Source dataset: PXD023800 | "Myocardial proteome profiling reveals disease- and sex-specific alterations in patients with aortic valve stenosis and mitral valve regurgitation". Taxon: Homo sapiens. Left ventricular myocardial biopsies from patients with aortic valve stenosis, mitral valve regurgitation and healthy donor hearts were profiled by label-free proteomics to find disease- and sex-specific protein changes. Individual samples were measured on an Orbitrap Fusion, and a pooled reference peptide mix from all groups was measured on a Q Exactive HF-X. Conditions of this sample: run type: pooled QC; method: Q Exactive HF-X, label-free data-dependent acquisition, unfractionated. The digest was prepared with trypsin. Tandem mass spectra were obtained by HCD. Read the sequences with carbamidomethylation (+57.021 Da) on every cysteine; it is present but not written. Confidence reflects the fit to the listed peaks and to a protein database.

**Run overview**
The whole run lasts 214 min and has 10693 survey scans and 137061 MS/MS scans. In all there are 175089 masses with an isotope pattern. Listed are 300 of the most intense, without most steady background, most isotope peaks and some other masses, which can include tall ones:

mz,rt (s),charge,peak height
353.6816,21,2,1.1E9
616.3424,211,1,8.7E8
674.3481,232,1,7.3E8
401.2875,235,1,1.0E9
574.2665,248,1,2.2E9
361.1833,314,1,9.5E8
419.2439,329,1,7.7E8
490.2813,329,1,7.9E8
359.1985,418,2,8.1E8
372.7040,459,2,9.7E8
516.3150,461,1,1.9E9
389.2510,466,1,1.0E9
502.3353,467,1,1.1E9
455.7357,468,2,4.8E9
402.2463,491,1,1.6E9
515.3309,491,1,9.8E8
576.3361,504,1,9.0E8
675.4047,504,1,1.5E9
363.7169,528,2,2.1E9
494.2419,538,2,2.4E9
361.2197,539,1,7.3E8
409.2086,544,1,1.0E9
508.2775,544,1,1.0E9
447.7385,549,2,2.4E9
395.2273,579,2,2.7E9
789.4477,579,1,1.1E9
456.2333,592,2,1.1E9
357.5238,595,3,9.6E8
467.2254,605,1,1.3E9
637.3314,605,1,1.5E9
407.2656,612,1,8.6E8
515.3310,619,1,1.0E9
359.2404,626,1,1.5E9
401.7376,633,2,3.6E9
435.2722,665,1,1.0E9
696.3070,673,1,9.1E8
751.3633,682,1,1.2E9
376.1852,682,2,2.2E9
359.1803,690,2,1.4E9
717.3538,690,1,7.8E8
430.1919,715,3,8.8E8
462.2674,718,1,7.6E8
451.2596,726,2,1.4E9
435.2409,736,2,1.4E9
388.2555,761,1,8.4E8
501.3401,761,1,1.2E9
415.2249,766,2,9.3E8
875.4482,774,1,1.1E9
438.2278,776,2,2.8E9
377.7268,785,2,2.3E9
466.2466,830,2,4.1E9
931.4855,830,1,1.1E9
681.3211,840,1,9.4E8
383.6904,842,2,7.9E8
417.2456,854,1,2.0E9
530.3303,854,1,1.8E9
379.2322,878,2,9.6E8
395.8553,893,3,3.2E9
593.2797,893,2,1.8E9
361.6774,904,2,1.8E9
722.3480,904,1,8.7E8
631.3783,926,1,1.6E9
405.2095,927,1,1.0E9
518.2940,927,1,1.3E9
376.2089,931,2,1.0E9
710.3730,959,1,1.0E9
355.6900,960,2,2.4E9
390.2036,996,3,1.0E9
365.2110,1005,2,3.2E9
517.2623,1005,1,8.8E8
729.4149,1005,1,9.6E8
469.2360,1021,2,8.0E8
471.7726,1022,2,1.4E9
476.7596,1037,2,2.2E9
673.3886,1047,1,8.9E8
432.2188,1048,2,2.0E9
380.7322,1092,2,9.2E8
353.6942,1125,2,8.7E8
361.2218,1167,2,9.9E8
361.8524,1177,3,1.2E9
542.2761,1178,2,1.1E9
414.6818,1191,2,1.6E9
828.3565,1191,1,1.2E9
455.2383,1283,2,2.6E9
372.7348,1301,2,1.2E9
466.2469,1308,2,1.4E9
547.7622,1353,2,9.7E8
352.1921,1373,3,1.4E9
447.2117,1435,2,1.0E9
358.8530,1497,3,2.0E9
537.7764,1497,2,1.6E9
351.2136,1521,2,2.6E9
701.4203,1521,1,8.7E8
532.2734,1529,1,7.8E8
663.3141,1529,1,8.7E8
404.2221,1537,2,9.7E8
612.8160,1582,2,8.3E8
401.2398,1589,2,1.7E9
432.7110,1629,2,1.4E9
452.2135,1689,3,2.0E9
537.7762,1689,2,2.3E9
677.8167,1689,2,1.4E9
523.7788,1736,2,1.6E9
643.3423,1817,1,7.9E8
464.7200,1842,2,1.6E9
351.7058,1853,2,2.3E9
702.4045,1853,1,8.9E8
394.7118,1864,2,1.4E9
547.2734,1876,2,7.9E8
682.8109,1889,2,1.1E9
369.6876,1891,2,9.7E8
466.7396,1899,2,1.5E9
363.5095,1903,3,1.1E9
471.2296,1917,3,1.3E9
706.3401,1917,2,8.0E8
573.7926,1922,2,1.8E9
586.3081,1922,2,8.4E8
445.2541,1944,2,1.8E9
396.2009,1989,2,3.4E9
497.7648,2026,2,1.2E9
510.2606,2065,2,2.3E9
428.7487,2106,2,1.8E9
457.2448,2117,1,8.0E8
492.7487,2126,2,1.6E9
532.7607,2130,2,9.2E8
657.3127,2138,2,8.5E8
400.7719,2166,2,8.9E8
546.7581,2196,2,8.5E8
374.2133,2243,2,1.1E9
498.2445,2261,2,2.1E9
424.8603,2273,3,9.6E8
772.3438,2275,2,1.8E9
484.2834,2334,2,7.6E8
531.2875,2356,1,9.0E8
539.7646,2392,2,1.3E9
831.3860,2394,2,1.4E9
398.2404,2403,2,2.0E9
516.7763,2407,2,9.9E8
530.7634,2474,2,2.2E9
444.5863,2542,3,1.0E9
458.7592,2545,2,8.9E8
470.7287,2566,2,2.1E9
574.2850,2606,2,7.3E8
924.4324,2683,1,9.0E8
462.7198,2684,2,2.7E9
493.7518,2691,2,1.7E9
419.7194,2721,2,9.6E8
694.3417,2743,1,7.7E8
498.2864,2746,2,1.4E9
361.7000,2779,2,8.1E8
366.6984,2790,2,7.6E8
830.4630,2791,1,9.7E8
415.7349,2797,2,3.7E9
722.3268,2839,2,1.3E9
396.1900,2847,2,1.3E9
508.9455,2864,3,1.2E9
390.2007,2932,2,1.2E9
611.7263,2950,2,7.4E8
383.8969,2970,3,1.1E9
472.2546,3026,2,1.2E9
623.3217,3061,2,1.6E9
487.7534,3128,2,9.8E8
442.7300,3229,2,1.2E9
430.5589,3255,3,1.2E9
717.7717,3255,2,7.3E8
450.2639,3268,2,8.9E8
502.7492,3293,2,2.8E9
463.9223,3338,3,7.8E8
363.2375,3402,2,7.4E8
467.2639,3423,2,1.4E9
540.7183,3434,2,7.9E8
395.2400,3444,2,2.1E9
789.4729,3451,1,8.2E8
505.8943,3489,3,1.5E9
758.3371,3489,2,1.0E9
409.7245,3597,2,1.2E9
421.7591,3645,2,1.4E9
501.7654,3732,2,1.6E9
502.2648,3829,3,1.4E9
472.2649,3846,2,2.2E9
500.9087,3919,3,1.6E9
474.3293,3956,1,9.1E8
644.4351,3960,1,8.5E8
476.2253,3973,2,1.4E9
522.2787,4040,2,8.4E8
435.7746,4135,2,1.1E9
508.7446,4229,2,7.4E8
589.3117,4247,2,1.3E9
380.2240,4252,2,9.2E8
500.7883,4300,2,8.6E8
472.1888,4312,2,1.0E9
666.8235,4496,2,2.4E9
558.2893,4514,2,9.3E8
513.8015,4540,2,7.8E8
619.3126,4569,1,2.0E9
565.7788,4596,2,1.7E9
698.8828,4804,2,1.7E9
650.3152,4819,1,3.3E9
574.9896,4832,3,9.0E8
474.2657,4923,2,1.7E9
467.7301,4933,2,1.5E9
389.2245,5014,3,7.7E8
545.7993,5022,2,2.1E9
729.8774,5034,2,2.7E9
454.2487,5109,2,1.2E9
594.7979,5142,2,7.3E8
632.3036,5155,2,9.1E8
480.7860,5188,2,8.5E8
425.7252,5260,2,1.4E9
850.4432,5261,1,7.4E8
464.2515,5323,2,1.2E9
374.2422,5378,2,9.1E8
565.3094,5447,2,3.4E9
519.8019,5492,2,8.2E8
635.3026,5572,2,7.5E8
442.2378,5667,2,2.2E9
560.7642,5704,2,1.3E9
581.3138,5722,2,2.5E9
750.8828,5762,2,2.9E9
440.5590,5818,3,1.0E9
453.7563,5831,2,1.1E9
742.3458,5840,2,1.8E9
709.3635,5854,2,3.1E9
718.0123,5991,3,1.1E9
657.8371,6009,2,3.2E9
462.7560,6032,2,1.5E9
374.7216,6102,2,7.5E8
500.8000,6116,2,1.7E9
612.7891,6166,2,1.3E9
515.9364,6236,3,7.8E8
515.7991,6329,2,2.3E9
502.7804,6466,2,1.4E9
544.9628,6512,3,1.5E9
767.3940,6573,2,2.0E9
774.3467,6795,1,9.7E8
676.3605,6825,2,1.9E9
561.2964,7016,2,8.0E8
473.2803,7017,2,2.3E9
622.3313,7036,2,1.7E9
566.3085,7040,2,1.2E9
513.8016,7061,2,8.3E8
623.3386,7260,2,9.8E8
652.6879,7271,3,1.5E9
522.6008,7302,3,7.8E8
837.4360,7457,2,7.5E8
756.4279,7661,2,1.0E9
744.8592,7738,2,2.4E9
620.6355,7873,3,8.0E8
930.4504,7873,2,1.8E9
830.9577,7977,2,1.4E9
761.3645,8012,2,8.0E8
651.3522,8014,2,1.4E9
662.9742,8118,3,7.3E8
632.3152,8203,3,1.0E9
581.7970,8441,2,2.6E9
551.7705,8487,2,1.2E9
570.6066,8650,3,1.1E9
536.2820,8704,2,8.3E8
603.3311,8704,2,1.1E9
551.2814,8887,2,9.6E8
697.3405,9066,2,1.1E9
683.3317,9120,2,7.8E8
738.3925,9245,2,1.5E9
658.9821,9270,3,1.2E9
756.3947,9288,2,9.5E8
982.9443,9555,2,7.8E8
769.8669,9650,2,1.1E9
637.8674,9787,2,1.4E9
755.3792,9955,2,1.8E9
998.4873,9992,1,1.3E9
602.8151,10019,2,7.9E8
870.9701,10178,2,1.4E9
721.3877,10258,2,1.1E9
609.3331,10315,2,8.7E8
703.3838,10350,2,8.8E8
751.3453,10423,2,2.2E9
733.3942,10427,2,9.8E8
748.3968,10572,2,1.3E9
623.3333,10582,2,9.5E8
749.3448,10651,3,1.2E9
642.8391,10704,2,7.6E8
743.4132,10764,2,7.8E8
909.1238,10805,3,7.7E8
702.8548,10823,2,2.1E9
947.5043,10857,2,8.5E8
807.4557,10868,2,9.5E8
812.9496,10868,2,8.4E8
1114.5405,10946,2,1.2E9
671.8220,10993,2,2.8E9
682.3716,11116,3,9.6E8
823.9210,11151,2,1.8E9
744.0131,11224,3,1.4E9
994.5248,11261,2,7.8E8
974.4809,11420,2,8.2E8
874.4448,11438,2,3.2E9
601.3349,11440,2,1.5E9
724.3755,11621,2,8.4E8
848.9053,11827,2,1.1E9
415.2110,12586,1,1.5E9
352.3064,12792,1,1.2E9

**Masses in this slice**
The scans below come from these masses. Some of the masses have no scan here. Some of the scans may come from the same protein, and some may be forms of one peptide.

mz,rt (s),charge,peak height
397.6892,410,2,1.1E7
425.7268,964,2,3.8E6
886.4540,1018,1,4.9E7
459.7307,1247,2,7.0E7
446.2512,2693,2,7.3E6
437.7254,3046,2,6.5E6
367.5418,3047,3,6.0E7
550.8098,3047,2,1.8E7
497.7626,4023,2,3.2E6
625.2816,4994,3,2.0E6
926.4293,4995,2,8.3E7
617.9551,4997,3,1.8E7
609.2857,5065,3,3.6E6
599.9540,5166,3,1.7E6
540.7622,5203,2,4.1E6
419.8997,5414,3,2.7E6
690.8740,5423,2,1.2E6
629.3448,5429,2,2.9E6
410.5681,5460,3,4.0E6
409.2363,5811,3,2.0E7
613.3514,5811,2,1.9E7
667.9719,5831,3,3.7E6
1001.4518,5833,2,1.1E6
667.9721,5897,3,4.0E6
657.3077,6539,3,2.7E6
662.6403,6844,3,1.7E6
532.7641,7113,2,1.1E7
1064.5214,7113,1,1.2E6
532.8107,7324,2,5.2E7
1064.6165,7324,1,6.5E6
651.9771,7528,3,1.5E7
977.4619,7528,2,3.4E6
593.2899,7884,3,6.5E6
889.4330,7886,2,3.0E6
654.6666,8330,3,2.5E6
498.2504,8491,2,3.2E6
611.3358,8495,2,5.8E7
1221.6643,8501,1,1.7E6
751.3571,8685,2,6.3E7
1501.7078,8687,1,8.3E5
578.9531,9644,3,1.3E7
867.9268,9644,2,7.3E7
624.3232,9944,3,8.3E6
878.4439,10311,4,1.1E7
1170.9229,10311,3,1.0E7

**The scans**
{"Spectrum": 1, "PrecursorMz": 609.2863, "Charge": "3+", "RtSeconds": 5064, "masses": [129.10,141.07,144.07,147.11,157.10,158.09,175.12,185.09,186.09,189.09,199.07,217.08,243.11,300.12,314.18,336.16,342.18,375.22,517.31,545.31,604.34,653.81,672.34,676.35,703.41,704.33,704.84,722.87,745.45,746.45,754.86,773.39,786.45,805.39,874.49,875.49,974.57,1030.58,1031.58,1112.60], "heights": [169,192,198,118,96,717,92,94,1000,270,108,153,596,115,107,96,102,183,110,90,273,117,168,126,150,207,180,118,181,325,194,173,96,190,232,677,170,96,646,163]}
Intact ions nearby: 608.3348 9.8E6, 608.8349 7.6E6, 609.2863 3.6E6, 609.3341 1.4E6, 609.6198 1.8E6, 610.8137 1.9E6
Plausible peptides:
- DTTTTTW(+31.99)HM(+15.99)VSATVAR (85%)
Ion assignments: 175.12 (y1+), 517.31 (y5+), 604.34 (y6+), 703.41 (y7+), 653.81 (y11++), 704.33 (y12++), 754.86 (y13++), 805.39 (y14++), 217.08 (b2+), 158.09 (y1-NH3+), 786.45 (y8-CH4SO+), 672.34 (y12-CH4SO++), 722.87 (y13-CH4SO++), 773.39 (y14-CH4SO++), 199.07 (b2-H2O+), 300.12 (b3-H2O+), 189.09 (a2+)

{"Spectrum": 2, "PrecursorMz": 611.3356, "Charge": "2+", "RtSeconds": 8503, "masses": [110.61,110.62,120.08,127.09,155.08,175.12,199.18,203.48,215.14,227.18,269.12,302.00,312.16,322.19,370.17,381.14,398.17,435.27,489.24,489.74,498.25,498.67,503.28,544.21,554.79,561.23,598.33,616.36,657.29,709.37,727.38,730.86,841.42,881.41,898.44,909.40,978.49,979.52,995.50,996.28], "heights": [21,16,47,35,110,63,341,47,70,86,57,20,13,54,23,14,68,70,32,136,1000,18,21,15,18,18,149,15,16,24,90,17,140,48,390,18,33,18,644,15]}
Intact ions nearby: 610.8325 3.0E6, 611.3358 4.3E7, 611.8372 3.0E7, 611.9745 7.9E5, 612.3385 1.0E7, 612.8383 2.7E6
Plausible peptides:
- LLPGNEYIFR (99%)
Ion assignments: 175.12 (y1+), 322.19 (y2+), 435.27 (y3+), 598.33 (y4+), 727.38 (y5+), 841.42 (y6+), 898.44 (y7+), 995.50 (y8+), 498.25 (y8++), 554.79 (y9++), 227.18 (b2+), 709.37 (y5-H2O+), 881.41 (y7-NH3+), 489.24 (y8-H2O++), 489.74 (y8-NH3++), 199.18 (a2+), 127.09 (int PG-CO), 155.08 (int PG), 269.12 (int PGN), 398.17 (int PGNE), 561.23 (int PGNEY), 120.08 (F immonium)

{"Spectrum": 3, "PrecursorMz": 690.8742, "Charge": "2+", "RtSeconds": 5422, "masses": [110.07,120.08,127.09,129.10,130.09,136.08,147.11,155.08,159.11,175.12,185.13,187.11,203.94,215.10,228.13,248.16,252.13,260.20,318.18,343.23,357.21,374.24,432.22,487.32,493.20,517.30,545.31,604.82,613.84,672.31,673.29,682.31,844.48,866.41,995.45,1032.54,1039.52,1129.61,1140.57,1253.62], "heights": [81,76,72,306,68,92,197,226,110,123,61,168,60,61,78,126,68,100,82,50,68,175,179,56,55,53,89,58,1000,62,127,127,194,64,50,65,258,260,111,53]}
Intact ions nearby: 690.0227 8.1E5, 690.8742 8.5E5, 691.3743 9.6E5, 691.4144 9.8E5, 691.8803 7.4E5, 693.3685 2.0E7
Plausible peptides:
- PGPPSTPEVSAITK (90%)
Ion assignments: 147.11 (y1+), 248.16 (y2+), 844.48 (y8+), 1129.61 (y11+), 613.84 (y12++), 155.08 (b2+), 252.13 (b3+), 129.10 (y1-H2O+), 130.09 (y1-NH3+), 343.23 (y3-H2O+), 127.09 (a2+), 159.11 (int VS-CO), 187.11 (int VS)

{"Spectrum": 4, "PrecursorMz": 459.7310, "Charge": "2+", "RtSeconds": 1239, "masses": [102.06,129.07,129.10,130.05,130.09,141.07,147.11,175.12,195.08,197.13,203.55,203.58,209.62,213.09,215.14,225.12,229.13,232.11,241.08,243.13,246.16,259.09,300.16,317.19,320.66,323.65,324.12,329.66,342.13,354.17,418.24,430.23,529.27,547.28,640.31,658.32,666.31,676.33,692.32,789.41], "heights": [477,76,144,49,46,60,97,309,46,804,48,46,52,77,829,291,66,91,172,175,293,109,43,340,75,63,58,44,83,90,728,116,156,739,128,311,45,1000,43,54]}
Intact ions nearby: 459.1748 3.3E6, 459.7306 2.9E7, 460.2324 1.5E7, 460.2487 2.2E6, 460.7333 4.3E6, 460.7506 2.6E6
Plausible peptides:
- ELEETAAR (99%)
Ion assignments: 175.12 (y1+), 246.16 (y2+), 317.19 (y3+), 418.24 (y4+), 209.62 (y4++), 547.28 (y5+), 676.33 (y6+), 789.41 (y7+), 243.13 (b2+), 229.13 (y2-NH3+), 529.27 (y5-H2O+), 658.32 (y6-H2O+), 329.66 (y6-H2O++), 225.12 (b2-H2O+), 354.17 (b3-H2O+), 102.06 (a1+), 215.14 (a2+), 241.08 (int EE-H2O), 259.09 (int EE)

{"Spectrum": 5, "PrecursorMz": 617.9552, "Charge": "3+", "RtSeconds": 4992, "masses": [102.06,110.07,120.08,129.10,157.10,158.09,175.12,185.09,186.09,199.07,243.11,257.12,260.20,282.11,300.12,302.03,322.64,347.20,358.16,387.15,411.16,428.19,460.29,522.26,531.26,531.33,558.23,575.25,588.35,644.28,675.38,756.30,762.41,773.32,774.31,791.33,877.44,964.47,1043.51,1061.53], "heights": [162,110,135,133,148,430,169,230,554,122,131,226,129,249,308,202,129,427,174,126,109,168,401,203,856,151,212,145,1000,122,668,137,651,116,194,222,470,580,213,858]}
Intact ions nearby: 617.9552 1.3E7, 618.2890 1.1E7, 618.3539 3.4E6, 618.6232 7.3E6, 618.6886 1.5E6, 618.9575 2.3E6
Plausible peptides:
- NAAGNFSEPSDSSGAITAR (99%)
Ion assignments: 175.12 (y1+), 347.20 (y3+), 460.29 (y4+), 531.33 (y5+), 588.35 (y6+), 675.38 (y7+), 762.41 (y8+), 877.44 (y9+), 964.47 (y10+), 1061.53 (y11+), 531.26 (y11++), 186.09 (b2+), 257.12 (b3+), 428.19 (b5+), 575.25 (b6+), 791.33 (b8+), 1043.51 (y11-H2O+), 522.26 (y11-H2O++), 411.16 (b5-NH3+), 558.23 (b6-NH3+), 644.28 (b7-H2O+), 773.32 (b8-H2O+), 774.31 (b8-NH3+), 158.09 (a2+), 157.10 (int PS-CO), 185.09 (int PS), 243.11 (int AGN), 282.11 (int PSD-H2O), 300.12 (int PSD), 387.15 (int PSDS), 102.06 (E immonium), 120.08 (F immonium)

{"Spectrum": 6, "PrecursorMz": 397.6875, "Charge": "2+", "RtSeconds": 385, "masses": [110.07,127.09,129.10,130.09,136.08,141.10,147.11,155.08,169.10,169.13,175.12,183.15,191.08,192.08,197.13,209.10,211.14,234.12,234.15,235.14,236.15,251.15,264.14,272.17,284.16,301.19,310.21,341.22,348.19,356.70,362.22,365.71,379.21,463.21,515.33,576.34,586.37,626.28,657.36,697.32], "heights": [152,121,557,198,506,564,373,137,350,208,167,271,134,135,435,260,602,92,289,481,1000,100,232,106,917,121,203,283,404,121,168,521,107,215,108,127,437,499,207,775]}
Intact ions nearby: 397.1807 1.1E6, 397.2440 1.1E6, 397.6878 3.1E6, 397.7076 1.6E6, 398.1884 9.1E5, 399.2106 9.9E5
Plausible peptides:
- PAYDGGSK (99%)
Ion assignments: 147.11 (y1+), 234.15 (y2+), 348.19 (y4+), 463.21 (y5+), 626.28 (y6+), 697.32 (y7+), 169.10 (b2+), 129.10 (y1-H2O+), 130.09 (y1-NH3+), 141.10 (a2+), 136.08 (Y immonium)

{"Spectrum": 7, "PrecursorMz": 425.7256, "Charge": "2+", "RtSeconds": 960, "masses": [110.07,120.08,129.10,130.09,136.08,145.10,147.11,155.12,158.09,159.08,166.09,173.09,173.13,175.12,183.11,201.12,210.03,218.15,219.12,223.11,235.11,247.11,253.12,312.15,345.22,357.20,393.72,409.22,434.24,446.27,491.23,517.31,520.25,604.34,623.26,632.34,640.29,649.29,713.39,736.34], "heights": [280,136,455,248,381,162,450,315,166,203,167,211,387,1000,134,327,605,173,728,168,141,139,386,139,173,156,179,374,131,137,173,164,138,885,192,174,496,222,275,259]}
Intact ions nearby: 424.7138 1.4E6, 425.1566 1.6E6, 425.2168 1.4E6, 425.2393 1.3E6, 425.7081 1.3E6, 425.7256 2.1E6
Compared with scan 1, the neutral mass is about 975.40 Da lighter. Recurring here: scan 1's y1+, y5+ and y6+.
Plausible peptides:
- M(+15.99)VSATVAR (99%)
Ion assignments: 175.12 (y1+), 345.22 (y3+), 446.27 (y4+), 517.31 (y5+), 604.34 (y6+), 247.11 (b2+), 158.09 (y1-NH3+), 183.11 (b2-CH4SO+), 219.12 (a2+)

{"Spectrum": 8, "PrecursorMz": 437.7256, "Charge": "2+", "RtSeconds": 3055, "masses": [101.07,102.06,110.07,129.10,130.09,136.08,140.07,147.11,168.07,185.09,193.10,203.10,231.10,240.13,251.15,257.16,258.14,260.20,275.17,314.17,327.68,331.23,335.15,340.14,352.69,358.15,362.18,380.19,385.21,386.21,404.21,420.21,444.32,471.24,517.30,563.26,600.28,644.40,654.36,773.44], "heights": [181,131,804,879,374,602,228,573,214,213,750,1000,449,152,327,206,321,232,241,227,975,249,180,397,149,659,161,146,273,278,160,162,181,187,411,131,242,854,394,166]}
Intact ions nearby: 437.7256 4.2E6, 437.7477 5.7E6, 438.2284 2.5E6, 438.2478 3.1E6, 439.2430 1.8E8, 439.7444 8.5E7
Plausible peptides:
- GYHLEQK (99%)
Ion assignments: 147.11 (y1+), 275.17 (y2+), 404.21 (y3+), 517.30 (y4+), 654.36 (y5+), 327.68 (y5++), 358.15 (b3+), 471.24 (b4+), 600.28 (b5+), 129.10 (y1-H2O+), 130.09 (y1-NH3+), 257.16 (y2-H2O+), 258.14 (y2-NH3+), 386.21 (y3-H2O+), 340.14 (b3-H2O+), 193.10 (a2+), 251.15 (int HL), 362.18 (int HLE-H2O), 380.19 (int HLE), 101.07 (Q immonium), 102.06 (E immonium), 110.07 (H immonium), 136.08 (Y immonium)

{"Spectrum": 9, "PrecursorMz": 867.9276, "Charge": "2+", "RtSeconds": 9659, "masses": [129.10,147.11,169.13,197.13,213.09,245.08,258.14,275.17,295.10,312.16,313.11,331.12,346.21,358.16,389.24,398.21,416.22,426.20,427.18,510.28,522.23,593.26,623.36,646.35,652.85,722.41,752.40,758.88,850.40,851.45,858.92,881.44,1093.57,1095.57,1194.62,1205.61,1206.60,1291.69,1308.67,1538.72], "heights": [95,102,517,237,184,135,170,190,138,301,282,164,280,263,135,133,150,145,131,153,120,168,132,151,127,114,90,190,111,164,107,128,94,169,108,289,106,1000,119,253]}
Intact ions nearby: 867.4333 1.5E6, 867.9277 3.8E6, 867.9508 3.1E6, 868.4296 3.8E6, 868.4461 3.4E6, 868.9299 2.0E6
Plausible peptides:
- PVDDGGTEIEGYILEK (99%)
Ion assignments: 147.11 (y1+), 389.24 (y3+), 722.41 (y6+), 851.45 (y7+), 1093.57 (y9+), 1194.62 (y10+), 1308.67 (y12+), 1538.72 (y14+), 197.13 (b2+), 312.16 (b3+), 427.18 (b4+), 129.10 (y1-H2O+), 258.14 (y2-H2O+), 169.13 (a2+), 858.92 (precursor-H2O++), 331.12 (int DGGT)

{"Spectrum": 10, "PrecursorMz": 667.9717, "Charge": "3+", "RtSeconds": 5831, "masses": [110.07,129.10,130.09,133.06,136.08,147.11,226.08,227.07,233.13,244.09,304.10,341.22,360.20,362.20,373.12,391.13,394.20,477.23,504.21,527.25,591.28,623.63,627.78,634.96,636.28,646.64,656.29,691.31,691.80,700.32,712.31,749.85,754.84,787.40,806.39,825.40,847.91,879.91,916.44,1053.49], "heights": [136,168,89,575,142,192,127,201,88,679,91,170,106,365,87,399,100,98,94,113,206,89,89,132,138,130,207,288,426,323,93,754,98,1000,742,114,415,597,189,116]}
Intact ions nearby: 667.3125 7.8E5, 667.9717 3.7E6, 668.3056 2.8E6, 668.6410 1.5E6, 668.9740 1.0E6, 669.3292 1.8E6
Plausible peptides:
- DQM(+15.99)LVQW(+31.99)HEPVNDGGTK (90%)
Ion assignments: 147.11 (y1+), 362.20 (y4+), 477.23 (y5+), 591.28 (y6+), 787.40 (y8+), 394.20 (y8++), 916.44 (y9+), 1053.49 (y10+), 527.25 (y10++), 636.28 (y11++), 700.32 (y12++), 749.85 (y13++), 806.39 (y14++), 879.91 (y15++), 244.09 (b2+), 391.13 (b3+), 504.21 (b4+), 129.10 (y1-H2O+), 130.09 (y1-NH3+), 627.78 (y11-NH3++), 691.31 (y12-H2O++), 691.80 (y12-NH3++), 847.91 (y15-CH4SO++), 226.08 (b2-H2O+), 227.07 (b2-NH3+), 373.12 (b3-H2O+), 646.64 (precursor-CH4SO+++), 341.22 (int LVQ), 360.20 (int M(+15.99)LV), 110.07 (H immonium)

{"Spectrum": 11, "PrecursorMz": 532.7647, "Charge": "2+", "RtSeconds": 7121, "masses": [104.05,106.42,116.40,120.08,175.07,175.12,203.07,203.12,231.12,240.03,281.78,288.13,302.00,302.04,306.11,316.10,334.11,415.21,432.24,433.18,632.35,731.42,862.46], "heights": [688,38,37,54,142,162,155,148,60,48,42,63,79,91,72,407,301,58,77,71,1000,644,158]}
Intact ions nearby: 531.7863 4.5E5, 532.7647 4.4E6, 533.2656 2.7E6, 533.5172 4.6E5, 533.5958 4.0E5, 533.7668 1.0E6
Plausible peptides:
- DSMVVTWAR (99%)
Ion assignments: 175.12 (y1+), 432.24 (y3+), 632.35 (y5+), 731.42 (y6+), 862.46 (y7+), 203.07 (b2+), 334.11 (b3+), 433.18 (b4+), 415.21 (y3-NH3+), 316.10 (b3-H2O+), 175.07 (a2+), 306.11 (a3+), 203.12 (int MV-CO), 231.12 (int MV), 288.13 (int TW), 104.05 (M immonium)

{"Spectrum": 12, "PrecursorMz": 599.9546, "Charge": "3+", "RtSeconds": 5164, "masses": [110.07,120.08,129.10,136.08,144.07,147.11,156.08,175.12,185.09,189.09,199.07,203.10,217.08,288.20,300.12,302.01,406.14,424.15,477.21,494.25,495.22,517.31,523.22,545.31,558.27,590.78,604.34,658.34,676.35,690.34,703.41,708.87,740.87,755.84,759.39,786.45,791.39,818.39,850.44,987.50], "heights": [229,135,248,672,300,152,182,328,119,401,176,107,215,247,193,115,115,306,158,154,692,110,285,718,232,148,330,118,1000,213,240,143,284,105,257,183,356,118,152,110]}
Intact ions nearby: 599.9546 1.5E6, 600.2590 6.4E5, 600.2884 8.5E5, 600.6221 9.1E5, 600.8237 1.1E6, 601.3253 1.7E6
Relative to scan 1, the neutral mass is about 28.00 Da lighter. Shared peaks include that scan's b2+, y1+, y5+, y6+ and y7+. Moved by the same mass, divided by the ion's charge: that scan's y12++ to 690.34, y13++ to 740.87, y14++ to 791.39.
Plausible peptides:
- DTTTTTW(+3.99)HM(+15.99)VSATVAR (85%)
Ion assignments: 175.12 (y1+), 517.31 (y5+), 604.34 (y6+), 703.41 (y7+), 850.44 (y8+), 987.50 (y9+), 494.25 (y9++), 690.34 (y12++), 740.87 (y13++), 791.39 (y14++), 217.08 (b2+), 786.45 (y8-CH4SO+), 658.34 (y12-CH4SO++), 708.87 (y13-CH4SO++), 759.39 (y14-CH4SO++), 199.07 (b2-H2O+), 300.12 (b3-H2O+), 189.09 (a2+), 110.07 (H immonium)

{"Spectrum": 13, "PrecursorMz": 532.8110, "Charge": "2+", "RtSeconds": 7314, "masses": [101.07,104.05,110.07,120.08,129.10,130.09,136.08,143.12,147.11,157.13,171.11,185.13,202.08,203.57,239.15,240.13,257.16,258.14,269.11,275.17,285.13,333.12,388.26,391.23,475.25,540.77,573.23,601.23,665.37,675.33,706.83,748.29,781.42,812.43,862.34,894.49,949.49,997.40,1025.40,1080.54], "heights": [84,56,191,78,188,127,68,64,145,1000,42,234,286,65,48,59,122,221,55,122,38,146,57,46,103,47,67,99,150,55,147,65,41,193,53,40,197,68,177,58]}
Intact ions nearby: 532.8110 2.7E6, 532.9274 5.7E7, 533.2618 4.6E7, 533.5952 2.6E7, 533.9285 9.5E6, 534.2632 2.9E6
Plausible peptides:
- AVIVQYPFK (90%)
Ion assignments: 147.11 (y1+), 391.23 (y3+), 781.42 (y6+), 894.49 (y7+), 171.11 (b2+), 129.10 (y1-H2O+), 130.09 (y1-NH3+), 143.12 (a2+), 101.07 (Q immonium), 120.08 (F immonium), 136.08 (Y immonium)

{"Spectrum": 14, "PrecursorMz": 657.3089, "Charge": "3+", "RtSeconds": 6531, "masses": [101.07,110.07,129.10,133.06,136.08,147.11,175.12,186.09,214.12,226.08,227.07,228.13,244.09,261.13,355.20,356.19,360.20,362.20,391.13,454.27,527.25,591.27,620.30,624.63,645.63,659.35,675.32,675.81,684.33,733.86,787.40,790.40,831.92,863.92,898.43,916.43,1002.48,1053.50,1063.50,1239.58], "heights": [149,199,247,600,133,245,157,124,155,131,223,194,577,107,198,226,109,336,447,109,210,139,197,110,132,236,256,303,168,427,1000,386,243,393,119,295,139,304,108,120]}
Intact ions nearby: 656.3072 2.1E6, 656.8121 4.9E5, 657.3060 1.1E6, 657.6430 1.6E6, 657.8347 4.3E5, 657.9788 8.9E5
Compared with scan 10, the neutral mass is about 31.99 Da lighter. The peaks in common include scan 10's b3+, y1+, y4+, y6+, y8+, y9+, y10+ and y10++. Shifted by that mass, divided by the ion's charge: scan 10's y11++ to 620.30, y12++ to 684.33, y13++ to 733.86, y14++ to 790.40, y15++ to 863.92.
Plausible peptides:
- DQM(+15.99)LVQWHEPVNDGGTK (99%)
Ion assignments: 147.11 (y1+), 362.20 (y4+), 591.27 (y6+), 787.40 (y8+), 916.43 (y9+), 1053.50 (y10+), 527.25 (y10++), 1239.58 (y11+), 620.30 (y11++), 684.33 (y12++), 733.86 (y13++), 790.40 (y14++), 863.92 (y15++), 244.09 (b2+), 391.13 (b3+), 129.10 (y1-H2O+), 898.43 (y9-H2O+), 675.32 (y12-H2O++), 675.81 (y12-NH3++), 831.92 (y15-CH4SO++), 226.08 (b2-H2O+), 227.07 (b2-NH3+), 214.12 (int VN), 228.13 (int VQ), 261.13 (int M(+15.99)L), 360.20 (int M(+15.99)LV), 101.07 (Q immonium), 110.07 (H immonium)

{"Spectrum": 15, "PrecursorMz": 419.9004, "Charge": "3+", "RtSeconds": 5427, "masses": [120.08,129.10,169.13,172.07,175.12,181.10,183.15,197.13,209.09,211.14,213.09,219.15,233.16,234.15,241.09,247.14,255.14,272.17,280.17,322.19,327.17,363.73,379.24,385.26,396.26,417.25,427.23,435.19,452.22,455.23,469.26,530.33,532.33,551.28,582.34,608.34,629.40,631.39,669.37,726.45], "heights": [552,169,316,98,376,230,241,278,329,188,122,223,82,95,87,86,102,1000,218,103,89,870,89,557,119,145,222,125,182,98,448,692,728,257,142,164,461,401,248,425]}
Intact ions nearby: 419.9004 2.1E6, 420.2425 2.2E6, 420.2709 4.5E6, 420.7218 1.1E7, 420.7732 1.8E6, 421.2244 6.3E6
Plausible peptides:
- GKPIPDVVW(+31.99)SK (40%)
Ion assignments: 234.15 (y2+), 452.22 (y3+), 551.28 (y4+), 396.26 (b4+), 608.34 (b6+), 129.10 (y1-H2O+), 435.19 (y3-NH3+), 379.24 (b4-NH3+)

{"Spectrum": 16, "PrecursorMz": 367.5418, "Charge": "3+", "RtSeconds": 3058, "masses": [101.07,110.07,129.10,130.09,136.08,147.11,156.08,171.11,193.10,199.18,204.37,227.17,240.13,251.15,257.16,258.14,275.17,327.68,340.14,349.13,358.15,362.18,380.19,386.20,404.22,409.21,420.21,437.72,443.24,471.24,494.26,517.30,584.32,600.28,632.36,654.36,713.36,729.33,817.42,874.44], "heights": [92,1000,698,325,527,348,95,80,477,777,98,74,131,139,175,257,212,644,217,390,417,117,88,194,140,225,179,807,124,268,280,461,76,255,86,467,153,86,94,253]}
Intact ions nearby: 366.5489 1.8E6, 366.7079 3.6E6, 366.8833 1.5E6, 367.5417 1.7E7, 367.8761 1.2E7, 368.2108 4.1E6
Relative to scan 8, the neutral mass is about 226.17 Da heavier. The two peak together, so the shorter may have broken off the longer in the ion source. The peaks in common include that scan's y1+, y2+, y3+, y4+, y5+ and y5++. Shifted by that mass: that scan's b3+ to 584.32 (b5+ here).
Plausible peptides:
- IIGYHLEQK (99%)
Ion assignments: 147.11 (y1+), 275.17 (y2+), 404.22 (y3+), 517.30 (y4+), 654.36 (y5+), 327.68 (y5++), 817.42 (y6+), 409.21 (y6++), 874.44 (y7+), 437.72 (y7++), 494.26 (y8++), 227.17 (b2+), 584.32 (b5+), 129.10 (y1-H2O+), 130.09 (y1-NH3+), 257.16 (y2-H2O+), 258.14 (y2-NH3+), 386.20 (y3-H2O+), 199.18 (a2+), 171.11 (int IG), 251.15 (int HL), 358.15 (int GYH), 362.18 (int HLE-H2O), 380.19 (int HLE), 471.24 (int IGYH), 101.07 (Q immonium), 110.07 (H immonium), 136.08 (Y immonium)

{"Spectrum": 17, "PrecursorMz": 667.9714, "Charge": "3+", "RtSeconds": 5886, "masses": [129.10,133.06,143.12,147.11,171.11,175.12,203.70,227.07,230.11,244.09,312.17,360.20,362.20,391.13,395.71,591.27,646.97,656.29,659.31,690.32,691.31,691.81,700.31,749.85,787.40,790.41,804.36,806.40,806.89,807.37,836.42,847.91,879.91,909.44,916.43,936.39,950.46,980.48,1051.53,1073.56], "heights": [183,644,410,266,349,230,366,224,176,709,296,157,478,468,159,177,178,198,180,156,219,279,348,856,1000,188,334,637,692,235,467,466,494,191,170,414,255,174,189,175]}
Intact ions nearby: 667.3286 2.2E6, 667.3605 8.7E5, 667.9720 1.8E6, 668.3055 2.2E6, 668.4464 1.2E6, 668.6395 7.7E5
The same precursor as scan 10. Shared peaks include that scan's y4+, y6+, y8+, y9+, y12++, y13++, y14++ and y15++.
Plausible peptides:
- DQM(+15.99)LVQW(+31.99)HEPVNDGGTK (85%)
Ion assignments: 147.11 (y1+), 362.20 (y4+), 591.27 (y6+), 787.40 (y8+), 916.43 (y9+), 700.31 (y12++), 749.85 (y13++), 806.40 (y14++), 879.91 (y15++), 244.09 (b2+), 391.13 (b3+), 129.10 (y1-H2O+), 230.11 (y5-H2O++), 691.31 (y12-H2O++), 691.81 (y12-NH3++), 847.91 (y15-CH4SO++), 227.07 (b2-NH3+), 360.20 (int M(+15.99)LV), 806.89 (y14++ iso1)

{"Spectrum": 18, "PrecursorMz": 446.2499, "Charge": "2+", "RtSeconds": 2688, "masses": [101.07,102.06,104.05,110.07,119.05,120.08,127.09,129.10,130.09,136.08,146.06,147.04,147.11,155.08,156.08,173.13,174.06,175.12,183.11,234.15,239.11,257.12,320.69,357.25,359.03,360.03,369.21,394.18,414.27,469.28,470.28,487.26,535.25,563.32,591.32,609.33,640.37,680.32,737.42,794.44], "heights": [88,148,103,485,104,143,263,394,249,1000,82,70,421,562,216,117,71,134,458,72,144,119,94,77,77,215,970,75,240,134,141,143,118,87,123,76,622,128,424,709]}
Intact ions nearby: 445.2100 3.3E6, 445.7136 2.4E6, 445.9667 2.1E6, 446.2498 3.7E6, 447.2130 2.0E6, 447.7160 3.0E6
Plausible peptides:
- PGPPEGPLK (99%)
Ion assignments: 147.11 (y1+), 357.25 (y3+), 414.27 (y4+), 640.37 (y6+), 320.69 (y6++), 737.42 (y7+), 369.21 (y7++), 794.44 (y8+), 155.08 (b2+), 535.25 (b6+), 129.10 (y1-H2O+), 130.09 (y1-NH3+), 127.09 (a2+), 591.32 (int PPEGPL), 102.06 (E immonium)

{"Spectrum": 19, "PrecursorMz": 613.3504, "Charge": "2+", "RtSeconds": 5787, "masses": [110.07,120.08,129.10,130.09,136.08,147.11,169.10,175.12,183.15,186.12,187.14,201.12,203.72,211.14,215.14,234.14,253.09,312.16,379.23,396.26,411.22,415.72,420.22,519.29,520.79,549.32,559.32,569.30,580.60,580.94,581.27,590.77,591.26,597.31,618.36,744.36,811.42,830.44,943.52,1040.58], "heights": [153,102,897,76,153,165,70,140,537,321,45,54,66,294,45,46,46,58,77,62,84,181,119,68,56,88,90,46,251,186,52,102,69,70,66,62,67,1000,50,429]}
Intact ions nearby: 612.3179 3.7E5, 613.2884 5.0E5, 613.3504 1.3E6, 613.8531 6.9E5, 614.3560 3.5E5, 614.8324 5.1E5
Plausible peptides:
- GKPIPDVVWSK (99%)
Ion assignments: 147.11 (y1+), 234.14 (y2+), 420.22 (y3+), 519.29 (y4+), 618.36 (y5+), 830.44 (y7+), 415.72 (y7++), 943.52 (y8+), 1040.58 (y9+), 520.79 (y9++), 186.12 (b2+), 396.26 (b4+), 129.10 (y1-H2O+), 130.09 (y1-NH3+), 169.10 (b2-NH3+), 379.23 (b4-NH3+), 183.15 (int PI-CO), 211.14 (int PI), 312.16 (int PDV), 411.22 (int PDVV), 597.31 (int PDVVW)

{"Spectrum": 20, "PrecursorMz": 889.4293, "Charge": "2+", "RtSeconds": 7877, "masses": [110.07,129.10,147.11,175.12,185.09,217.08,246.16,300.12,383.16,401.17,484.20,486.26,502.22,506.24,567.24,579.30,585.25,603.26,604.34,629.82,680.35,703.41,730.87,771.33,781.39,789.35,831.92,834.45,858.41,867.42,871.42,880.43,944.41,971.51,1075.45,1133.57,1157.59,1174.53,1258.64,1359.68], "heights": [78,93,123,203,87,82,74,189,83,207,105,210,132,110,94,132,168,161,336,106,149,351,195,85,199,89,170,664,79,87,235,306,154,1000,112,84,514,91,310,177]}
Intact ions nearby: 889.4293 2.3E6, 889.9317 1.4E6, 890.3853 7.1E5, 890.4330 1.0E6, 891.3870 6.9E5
Compared with scan 12, this peptide measures about 20.00 Da lighter. The peaks in common include that scan's b2+, y1+, y6+ and y7+. Moved by the same mass, divided by the ion's charge: scan 12's y12++ to 680.35, y13++ to 730.87, y14++ to 781.39.
Plausible peptides:
- DTTTTTWHMVSATVAR (99%)
Ion assignments: 175.12 (y1+), 246.16 (y2+), 604.34 (y6+), 703.41 (y7+), 834.45 (y8+), 971.51 (y9+), 486.26 (y9++), 1157.59 (y10+), 579.30 (y10++), 1258.64 (y11+), 629.82 (y11++), 1359.68 (y12+), 680.35 (y12++), 730.87 (y13++), 781.39 (y14++), 831.92 (y15++), 217.08 (b2+), 944.41 (b8+), 1075.45 (b9+), 1174.53 (b10+), 300.12 (b3-H2O+), 401.17 (b4-H2O+), 502.22 (b5-H2O+), 603.26 (b6-H2O+), 789.35 (b7-H2O+), 880.43 (precursor-H2O++), 110.07 (H immonium)

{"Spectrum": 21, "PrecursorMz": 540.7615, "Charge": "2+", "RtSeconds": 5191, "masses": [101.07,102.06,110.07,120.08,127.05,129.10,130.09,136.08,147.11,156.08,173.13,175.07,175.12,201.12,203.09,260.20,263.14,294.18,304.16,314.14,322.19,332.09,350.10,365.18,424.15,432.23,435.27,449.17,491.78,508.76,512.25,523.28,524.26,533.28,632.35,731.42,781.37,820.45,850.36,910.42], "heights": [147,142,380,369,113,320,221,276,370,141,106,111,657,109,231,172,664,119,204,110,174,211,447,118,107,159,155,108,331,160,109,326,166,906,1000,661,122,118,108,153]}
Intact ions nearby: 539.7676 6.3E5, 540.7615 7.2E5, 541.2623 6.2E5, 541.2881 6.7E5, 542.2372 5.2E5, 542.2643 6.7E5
Against scan 11, this peptide measures about 15.99 Da heavier. The peaks in common include scan 11's y1+, y3+, y5+ and y6+. Shifted by that mass: scan 11's b3+ to 350.10, b4+ to 449.17.
Plausible peptides:
- DSM(+15.99)VVTWAR (99%)
Ion assignments: 175.12 (y1+), 432.23 (y3+), 533.28 (y4+), 632.35 (y5+), 731.42 (y6+), 350.10 (b3+), 449.17 (b4+), 332.09 (b3-H2O+), 175.07 (a2+), 508.76 (precursor-CH4SO++), 173.13 (int VT-CO), 201.12 (int VT)

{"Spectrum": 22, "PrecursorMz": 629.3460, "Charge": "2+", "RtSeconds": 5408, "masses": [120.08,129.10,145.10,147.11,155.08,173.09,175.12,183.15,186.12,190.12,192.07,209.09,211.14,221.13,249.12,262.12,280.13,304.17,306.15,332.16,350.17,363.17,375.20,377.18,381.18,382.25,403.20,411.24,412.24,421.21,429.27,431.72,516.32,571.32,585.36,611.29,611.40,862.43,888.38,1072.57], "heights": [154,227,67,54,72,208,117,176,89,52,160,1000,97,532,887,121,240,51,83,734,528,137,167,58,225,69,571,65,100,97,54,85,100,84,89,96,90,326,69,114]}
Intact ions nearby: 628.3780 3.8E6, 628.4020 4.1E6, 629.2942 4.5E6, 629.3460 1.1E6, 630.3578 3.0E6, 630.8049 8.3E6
Plausible peptides: unknown

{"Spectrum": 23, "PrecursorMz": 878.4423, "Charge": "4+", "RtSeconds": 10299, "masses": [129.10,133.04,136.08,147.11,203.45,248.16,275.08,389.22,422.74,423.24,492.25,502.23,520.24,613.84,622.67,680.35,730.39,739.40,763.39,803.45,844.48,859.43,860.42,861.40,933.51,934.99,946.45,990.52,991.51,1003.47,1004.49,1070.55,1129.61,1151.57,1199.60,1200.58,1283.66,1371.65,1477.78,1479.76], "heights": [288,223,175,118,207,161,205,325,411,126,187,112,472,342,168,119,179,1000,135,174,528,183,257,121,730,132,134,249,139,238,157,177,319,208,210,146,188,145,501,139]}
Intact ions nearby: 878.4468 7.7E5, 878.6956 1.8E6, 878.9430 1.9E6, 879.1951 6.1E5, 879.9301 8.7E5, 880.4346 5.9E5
Compared with scan 3, the neutral mass is about 2130.01 Da heavier. Recurring here: that scan's y1+, y2+, y8+, y11+ and y12++.
Plausible peptides:
- YGIGEPLESGPVTACNPYKPPGPPSTPEVSAITK (99%)
Ion assignments: 147.11 (y1+), 248.16 (y2+), 844.48 (y8+), 422.74 (y8++), 1129.61 (y11+), 613.84 (y12++), 1283.66 (y13+), 1477.78 (y15+), 739.40 (y15++), 803.45 (y16++), 933.51 (y18++), 622.67 (y18+++), 990.52 (y19++), 1070.55 (y20++), 520.24 (b5+), 730.39 (b7+), 859.43 (b8+), 946.45 (b9+), 1003.47 (b10+), 1199.60 (b12+), 129.10 (y1-H2O+), 502.23 (b5-H2O+), 492.25 (a5+), 275.08 (int CN), 389.22 (int PYK), 133.04 (C(cam) immonium), 136.08 (Y immonium)

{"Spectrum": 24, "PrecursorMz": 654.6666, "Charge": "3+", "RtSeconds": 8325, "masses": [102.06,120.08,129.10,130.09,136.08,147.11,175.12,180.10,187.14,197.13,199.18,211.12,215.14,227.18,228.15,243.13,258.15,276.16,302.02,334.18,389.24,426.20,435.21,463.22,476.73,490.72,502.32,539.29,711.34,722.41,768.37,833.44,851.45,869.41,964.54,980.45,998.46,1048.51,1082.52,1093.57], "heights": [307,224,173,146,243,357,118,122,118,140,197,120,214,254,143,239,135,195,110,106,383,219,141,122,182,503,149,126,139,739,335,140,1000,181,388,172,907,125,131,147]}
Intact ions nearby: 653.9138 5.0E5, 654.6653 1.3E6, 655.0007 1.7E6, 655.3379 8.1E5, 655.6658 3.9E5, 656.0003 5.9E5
Relative to scan 9, this peptide measures about 227.14 Da heavier. Recurring here: that scan's y1+, y3+, y6+, y7+ and y9+. Shifted by that mass: scan 9's b3+ to 539.29 (b5+ here).
Plausible peptides:
- ARPVDDGGTEIEGYILEK (99%)
Ion assignments: 147.11 (y1+), 276.16 (y2+), 389.24 (y3+), 502.32 (y4+), 722.41 (y6+), 851.45 (y7+), 964.54 (y8+), 1093.57 (y9+), 228.15 (b2+), 539.29 (b5+), 711.34 (b7+), 768.37 (b8+), 869.41 (b9+), 435.21 (b9++), 998.46 (b10+), 129.10 (y1-H2O+), 130.09 (y1-NH3+), 258.15 (y2-H2O+), 833.44 (y7-H2O+), 211.12 (b2-NH3+), 426.20 (b9-H2O++), 980.45 (b10-H2O+), 490.72 (b10-H2O++), 197.13 (int PV), 199.18 (int IL-CO), 215.14 (int EI-CO), 227.18 (int IL), 243.13 (int EI), 334.18 (int GYI), 463.22 (int IEGY), 102.06 (E immonium), 136.08 (Y immonium)

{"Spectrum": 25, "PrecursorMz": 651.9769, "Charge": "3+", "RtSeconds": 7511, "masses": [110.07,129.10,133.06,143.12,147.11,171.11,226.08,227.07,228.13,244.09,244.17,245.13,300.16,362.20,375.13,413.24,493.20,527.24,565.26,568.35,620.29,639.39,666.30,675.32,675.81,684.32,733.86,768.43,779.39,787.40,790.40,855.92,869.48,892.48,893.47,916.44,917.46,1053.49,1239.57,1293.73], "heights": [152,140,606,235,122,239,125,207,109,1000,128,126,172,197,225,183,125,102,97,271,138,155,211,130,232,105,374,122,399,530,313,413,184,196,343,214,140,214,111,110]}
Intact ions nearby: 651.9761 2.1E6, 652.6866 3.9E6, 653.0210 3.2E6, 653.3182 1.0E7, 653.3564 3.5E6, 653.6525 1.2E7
Against scan 14, the neutral mass is about 16.00 Da lighter. Shared peaks include that scan's y8+, y9+, y10+, y11+, y11++, y12++, y13++ and y14++. Moved by the same mass, divided by the ion's charge: scan 14's b3+ to 375.13, y15++ to 855.92.
Plausible peptides:
- DQMLVQWHEPVNDGGTK (99%)
Ion assignments: 147.11 (y1+), 362.20 (y4+), 787.40 (y8+), 916.44 (y9+), 1053.49 (y10+), 1239.57 (y11+), 620.29 (y11++), 684.32 (y12++), 733.86 (y13++), 790.40 (y14++), 855.92 (y15++), 244.09 (b2+), 375.13 (b3+), 129.10 (y1-H2O+), 675.32 (y12-H2O++), 675.81 (y12-NH3++), 226.08 (b2-H2O+), 227.07 (b2-NH3+), 228.13 (int VQ), 245.13 (int ML), 110.07 (H immonium)
Probably co-isolated: VAPEEHPTLLTEAPLNPK, charge 3, m/z 652.69; its peaks: 171.11 (b2+), 244.17 (y2+), 568.35 (y5+), 639.39 (y6+), 768.43 (y7+), 869.48 (y8+), 1293.73 (y12+)

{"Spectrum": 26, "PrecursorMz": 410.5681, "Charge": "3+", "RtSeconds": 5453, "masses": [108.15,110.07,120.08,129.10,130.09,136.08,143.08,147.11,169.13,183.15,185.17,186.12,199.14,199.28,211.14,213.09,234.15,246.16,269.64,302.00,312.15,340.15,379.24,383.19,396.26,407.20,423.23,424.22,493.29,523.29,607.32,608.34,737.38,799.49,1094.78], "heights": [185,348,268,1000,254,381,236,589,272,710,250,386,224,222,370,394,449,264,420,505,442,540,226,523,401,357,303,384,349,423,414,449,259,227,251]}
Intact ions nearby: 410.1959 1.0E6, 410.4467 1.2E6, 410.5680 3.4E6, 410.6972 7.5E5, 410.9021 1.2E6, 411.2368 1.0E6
Relative to scan 19, this peptide measures about 4.00 Da heavier. The peaks in common include that scan's b2+, b4+, y1+ and y2+. Moved by the same mass: scan 19's y3+ to 424.22, y4+ to 523.29.
Plausible peptides:
- GKPIPDVVW(+3.99)SK (90%)
Ion assignments: 147.11 (y1+), 234.15 (y2+), 424.22 (y3+), 523.29 (y4+), 737.38 (y6+), 186.12 (b2+), 396.26 (b4+), 608.34 (b6+), 129.10 (y1-H2O+), 130.09 (y1-NH3+), 407.20 (y3-NH3+), 379.24 (b4-NH3+), 312.15 (int PDV)

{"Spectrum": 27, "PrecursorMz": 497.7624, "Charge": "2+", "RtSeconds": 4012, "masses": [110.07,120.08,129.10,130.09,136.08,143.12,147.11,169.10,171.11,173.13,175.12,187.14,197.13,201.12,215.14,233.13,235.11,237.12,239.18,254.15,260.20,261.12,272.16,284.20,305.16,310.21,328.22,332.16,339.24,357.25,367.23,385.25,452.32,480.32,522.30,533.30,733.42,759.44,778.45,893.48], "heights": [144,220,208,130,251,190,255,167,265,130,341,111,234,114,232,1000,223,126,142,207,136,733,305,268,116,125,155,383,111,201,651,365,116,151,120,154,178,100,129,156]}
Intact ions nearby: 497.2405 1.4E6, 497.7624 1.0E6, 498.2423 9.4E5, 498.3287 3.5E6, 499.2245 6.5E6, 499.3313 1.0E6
Plausible peptides:
- TDGGQYILK (90%)
Ion assignments: 147.11 (y1+), 260.20 (y2+), 778.45 (y7+), 893.48 (y8+), 129.10 (y1-H2O+), 130.09 (y1-NH3+), 136.08 (Y immonium)

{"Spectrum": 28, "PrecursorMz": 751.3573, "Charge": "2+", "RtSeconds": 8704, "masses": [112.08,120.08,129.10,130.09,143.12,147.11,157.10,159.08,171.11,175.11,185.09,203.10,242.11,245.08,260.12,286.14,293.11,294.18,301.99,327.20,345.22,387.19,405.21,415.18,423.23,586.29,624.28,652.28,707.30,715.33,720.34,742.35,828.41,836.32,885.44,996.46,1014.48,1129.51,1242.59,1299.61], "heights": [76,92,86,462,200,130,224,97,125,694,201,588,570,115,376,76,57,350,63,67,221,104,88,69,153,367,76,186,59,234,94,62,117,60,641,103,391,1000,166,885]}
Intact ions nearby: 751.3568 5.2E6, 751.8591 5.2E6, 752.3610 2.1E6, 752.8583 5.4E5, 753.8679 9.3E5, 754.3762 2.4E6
Plausible peptides:
- TTGLDEGLEYEFK (99%)
Ion assignments: 147.11 (y1+), 294.18 (y2+), 423.23 (y3+), 586.29 (y4+), 715.33 (y5+), 828.41 (y6+), 885.44 (y7+), 1014.48 (y8+), 1129.51 (y9+), 1242.59 (y10+), 1299.61 (y11+), 203.10 (b2+), 260.12 (b3+), 129.10 (y1-H2O+), 130.09 (y1-NH3+), 405.21 (y3-H2O+), 996.46 (y8-H2O+), 185.09 (b2-H2O+), 242.11 (b3-H2O+), 175.11 (a2+), 742.35 (precursor-H2O++), 143.12 (int GL-CO), 159.08 (int TG), 171.11 (int GL), 245.08 (int DE), 286.14 (int GLD), 293.11 (int EY), 387.19 (int TGLD), 415.18 (int GLDE), 120.08 (F immonium)

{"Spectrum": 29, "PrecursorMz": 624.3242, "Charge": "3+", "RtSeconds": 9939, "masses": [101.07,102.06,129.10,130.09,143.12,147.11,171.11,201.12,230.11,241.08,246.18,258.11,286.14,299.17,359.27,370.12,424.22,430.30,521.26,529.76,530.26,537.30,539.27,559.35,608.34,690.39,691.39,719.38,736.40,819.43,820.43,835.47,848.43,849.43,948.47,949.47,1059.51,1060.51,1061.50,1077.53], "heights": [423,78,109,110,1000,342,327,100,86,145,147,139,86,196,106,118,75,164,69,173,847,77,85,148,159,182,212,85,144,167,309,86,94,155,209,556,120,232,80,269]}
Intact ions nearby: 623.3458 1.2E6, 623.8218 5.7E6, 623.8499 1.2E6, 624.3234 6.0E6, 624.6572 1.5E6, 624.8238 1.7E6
Plausible peptides:
- LSW(+3.99)TQVSTEVQALNYK (35%)
Ion assignments: 147.11 (y1+), 424.22 (y3+), 537.30 (y4+), 608.34 (y5+), 736.40 (y6+), 835.47 (y7+), 201.12 (b2+), 129.10 (y1-H2O+), 130.09 (y1-NH3+), 101.07 (Q immonium), 102.06 (E immonium)

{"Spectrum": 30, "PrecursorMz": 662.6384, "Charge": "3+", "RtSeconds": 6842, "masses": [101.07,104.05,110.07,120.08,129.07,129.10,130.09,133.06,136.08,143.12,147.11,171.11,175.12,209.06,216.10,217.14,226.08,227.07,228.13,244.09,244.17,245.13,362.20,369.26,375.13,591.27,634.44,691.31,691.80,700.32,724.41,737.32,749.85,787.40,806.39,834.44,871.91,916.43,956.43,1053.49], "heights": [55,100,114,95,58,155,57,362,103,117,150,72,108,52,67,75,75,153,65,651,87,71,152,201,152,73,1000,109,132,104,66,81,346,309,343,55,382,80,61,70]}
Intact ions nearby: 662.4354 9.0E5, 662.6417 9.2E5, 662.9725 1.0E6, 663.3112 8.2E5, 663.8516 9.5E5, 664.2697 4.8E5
Compared with scan 17, the neutral mass is about 16.00 Da lighter. Shared peaks include scan 17's y1+, y4+, y6+, y8+, y9+, y12++, y13++ and y14++. Shifted by that mass, divided by the ion's charge: scan 17's b3+ to 375.13, y15++ to 871.91.
Plausible peptides:
- DQMLVQW(+31.99)HEPVNDGGTK (85%)
Ion assignments: 147.11 (y1+), 362.20 (y4+), 591.27 (y6+), 787.40 (y8+), 916.43 (y9+), 1053.49 (y10+), 700.32 (y12++), 749.85 (y13++), 806.39 (y14++), 871.91 (y15++), 244.09 (b2+), 375.13 (b3+), 129.10 (y1-H2O+), 130.09 (y1-NH3+), 691.31 (y12-H2O++), 691.80 (y12-NH3++), 226.08 (b2-H2O+), 227.07 (b2-NH3+), 216.10 (a2+), 217.14 (int ML-CO), 228.13 (int VQ), 245.13 (int ML), 101.07 (Q immonium), 104.05 (M immonium), 110.07 (H immonium)

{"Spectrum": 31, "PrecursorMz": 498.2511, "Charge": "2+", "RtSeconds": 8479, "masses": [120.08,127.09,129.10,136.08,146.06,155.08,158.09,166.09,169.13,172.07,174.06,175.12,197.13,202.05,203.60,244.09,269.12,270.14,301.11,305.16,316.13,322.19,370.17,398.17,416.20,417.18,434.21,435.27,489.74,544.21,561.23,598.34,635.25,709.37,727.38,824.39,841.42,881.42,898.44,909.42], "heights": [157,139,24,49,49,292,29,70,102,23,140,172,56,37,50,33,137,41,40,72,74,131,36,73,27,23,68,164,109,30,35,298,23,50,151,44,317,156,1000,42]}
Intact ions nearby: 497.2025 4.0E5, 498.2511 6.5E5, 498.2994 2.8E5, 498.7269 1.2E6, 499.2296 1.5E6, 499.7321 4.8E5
Compared with scan 2, this peptide measures about 226.17 Da lighter. Shared peaks include that scan's y1+, y2+, y3+, y4+, y5+, y6+ and y7+.
Plausible peptides:
- PGNEYIFR (99%)
Ion assignments: 175.12 (y1+), 322.19 (y2+), 435.27 (y3+), 598.34 (y4+), 727.38 (y5+), 841.42 (y6+), 898.44 (y7+), 155.08 (b2+), 269.12 (b3+), 398.17 (b4+), 561.23 (b5+), 158.09 (y1-NH3+), 305.16 (y2-NH3+), 709.37 (y5-H2O+), 824.39 (y6-NH3+), 881.42 (y7-NH3+), 544.21 (b5-NH3+), 127.09 (a2+), 370.17 (a4+), 489.74 (precursor-NH3++), 172.07 (int GN), 244.09 (int NE), 301.11 (int GNE), 120.08 (F immonium), 136.08 (Y immonium)

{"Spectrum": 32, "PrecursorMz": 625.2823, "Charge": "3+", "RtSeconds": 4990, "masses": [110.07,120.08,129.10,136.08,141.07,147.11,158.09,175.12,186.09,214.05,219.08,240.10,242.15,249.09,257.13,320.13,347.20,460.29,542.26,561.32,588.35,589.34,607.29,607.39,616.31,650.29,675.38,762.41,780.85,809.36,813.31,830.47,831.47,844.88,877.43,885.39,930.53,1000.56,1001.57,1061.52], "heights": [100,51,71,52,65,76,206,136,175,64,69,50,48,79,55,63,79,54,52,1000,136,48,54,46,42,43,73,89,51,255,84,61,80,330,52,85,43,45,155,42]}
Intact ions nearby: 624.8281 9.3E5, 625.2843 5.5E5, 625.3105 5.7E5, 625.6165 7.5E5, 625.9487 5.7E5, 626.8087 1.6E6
Compared with scan 5, this peptide measures about 21.98 Da heavier. Recurring here: scan 5's y1+, y3+, y4+, y6+, y7+, y8+, y9+ and y11+. Shifted by that mass: scan 5's b8+ to 813.31.
Plausible peptides:
- NAAGNFSEPSDSSGAITAR, carrying a sodium ion in place of a proton (+21.982 Da) at an undetermined site (90%)
Ion assignments: 175.12 (y1+), 347.20 (y3+), 460.29 (y4+), 588.35 (y6+), 675.38 (y7+), 762.41 (y8+), 877.43 (y9+), 1061.52 (y11+), 650.29 (y13++), 780.85 (y15++), 809.36 (y16++), 844.88 (y17++), 186.09 (b2+), 257.13 (b3+), 813.31 (b8+), 240.10 (b3-NH3+), 158.09 (a2+), 242.15 (int GAI), 120.08 (F immonium)

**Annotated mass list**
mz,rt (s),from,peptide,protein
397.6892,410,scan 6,PAYDGGSK,TTN
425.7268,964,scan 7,M(+15.99)VSATVAR,TTN
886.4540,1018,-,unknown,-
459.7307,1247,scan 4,ELEETAAR,TTN (or a close relative)
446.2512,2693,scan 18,PGPPEGPLK,TTN
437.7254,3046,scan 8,GYHLEQK,TTN
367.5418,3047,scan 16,IIGYHLEQK,TTN
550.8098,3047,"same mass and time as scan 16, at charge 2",IIGYHLEQK,TTN
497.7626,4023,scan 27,TDGGQYILK,TTN
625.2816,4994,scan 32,"NAAGNFSEPSDSSGAITAR and a sodium ion in place of a proton (+21.982 Da), position not fixed by the fragments",TTN
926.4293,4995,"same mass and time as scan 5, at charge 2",NAAGNFSEPSDSSGAITAR,TTN
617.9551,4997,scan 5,NAAGNFSEPSDSSGAITAR,TTN
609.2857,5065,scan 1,DTTTTTW(+31.99)HM(+15.99)VSATVAR,TTN
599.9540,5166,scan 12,DTTTTTW(+3.99)HM(+15.99)VSATVAR,TTN
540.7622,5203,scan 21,DSM(+15.99)VVTWAR,TTN
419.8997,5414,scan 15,GKPIPDVVW(+31.99)SK (only a guess),"TTN, if the peptide is right"
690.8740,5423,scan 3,PGPPSTPEVSAITK,TTN
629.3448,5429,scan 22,unknown,-
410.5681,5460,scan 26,GKPIPDVVW(+3.99)SK,TTN
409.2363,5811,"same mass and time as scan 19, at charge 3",GKPIPDVVWSK,TTN
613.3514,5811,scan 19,GKPIPDVVWSK,TTN
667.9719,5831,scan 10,DQM(+15.99)LVQW(+31.99)HEPVNDGGTK,TTN
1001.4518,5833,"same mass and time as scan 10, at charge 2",DQM(+15.99)LVQW(+31.99)HEPVNDGGTK,TTN
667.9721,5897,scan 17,DQM(+15.99)LVQW(+31.99)HEPVNDGGTK,TTN
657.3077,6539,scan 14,DQM(+15.99)LVQWHEPVNDGGTK,TTN
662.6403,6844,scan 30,DQMLVQW(+31.99)HEPVNDGGTK,TTN
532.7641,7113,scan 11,DSMVVTWAR,TTN
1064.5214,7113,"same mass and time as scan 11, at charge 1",DSMVVTWAR,TTN
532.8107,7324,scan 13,AVIVQYPFK,TTN
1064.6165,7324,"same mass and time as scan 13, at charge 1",AVIVQYPFK,TTN
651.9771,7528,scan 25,DQMLVQWHEPVNDGGTK,TTN
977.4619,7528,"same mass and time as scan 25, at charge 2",DQMLVQWHEPVNDGGTK,TTN
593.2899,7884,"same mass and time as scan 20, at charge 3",DTTTTTWHMVSATVAR,TTN
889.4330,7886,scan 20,DTTTTTWHMVSATVAR,TTN
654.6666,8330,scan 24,ARPVDDGGTEIEGYILEK,TTN
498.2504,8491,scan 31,PGNEYIFR,TTN
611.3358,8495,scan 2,LLPGNEYIFR,TTN
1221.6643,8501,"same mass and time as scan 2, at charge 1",LLPGNEYIFR,TTN
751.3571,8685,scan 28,TTGLDEGLEYEFK,TTN
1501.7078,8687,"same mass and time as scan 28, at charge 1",TTGLDEGLEYEFK,TTN
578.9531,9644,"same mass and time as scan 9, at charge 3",PVDDGGTEIEGYILEK,TTN
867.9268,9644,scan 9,PVDDGGTEIEGYILEK,TTN
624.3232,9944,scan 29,LSW(+3.99)TQVSTEVQALNYK (only a guess),"TTN, if the peptide is right"
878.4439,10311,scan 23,YGIGEPLESGPVTACNPYKPPGPPSTPEVSAITK,TTN
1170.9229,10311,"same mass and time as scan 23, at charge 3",YGIGEPLESGPVTACNPYKPPGPPSTPEVSAITK,TTN

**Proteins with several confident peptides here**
- Scans 1, 2, 3, 4, 5, 6, 7, 8, 9, 10, 11, 12, 13, 14, 16, 17, 18, 19, 20, 21, 23, 24, 25, 26, 27, 28, 30, 31 and 32: 20 peptides of Titin (TTN, Q8WZ42). These scans cover residues 25373-25388, 25422-25430, 25446-25471, 25493-25505, 25553-25560, 25608-25626, 25660-25670, 25674-25681, 25701-25709, 25729-25737, 25793-25802 and 25809-25867 of its 34350 residues. 1 of the peptides could also come from a close relative. Scans 15 and 29 may belong here too.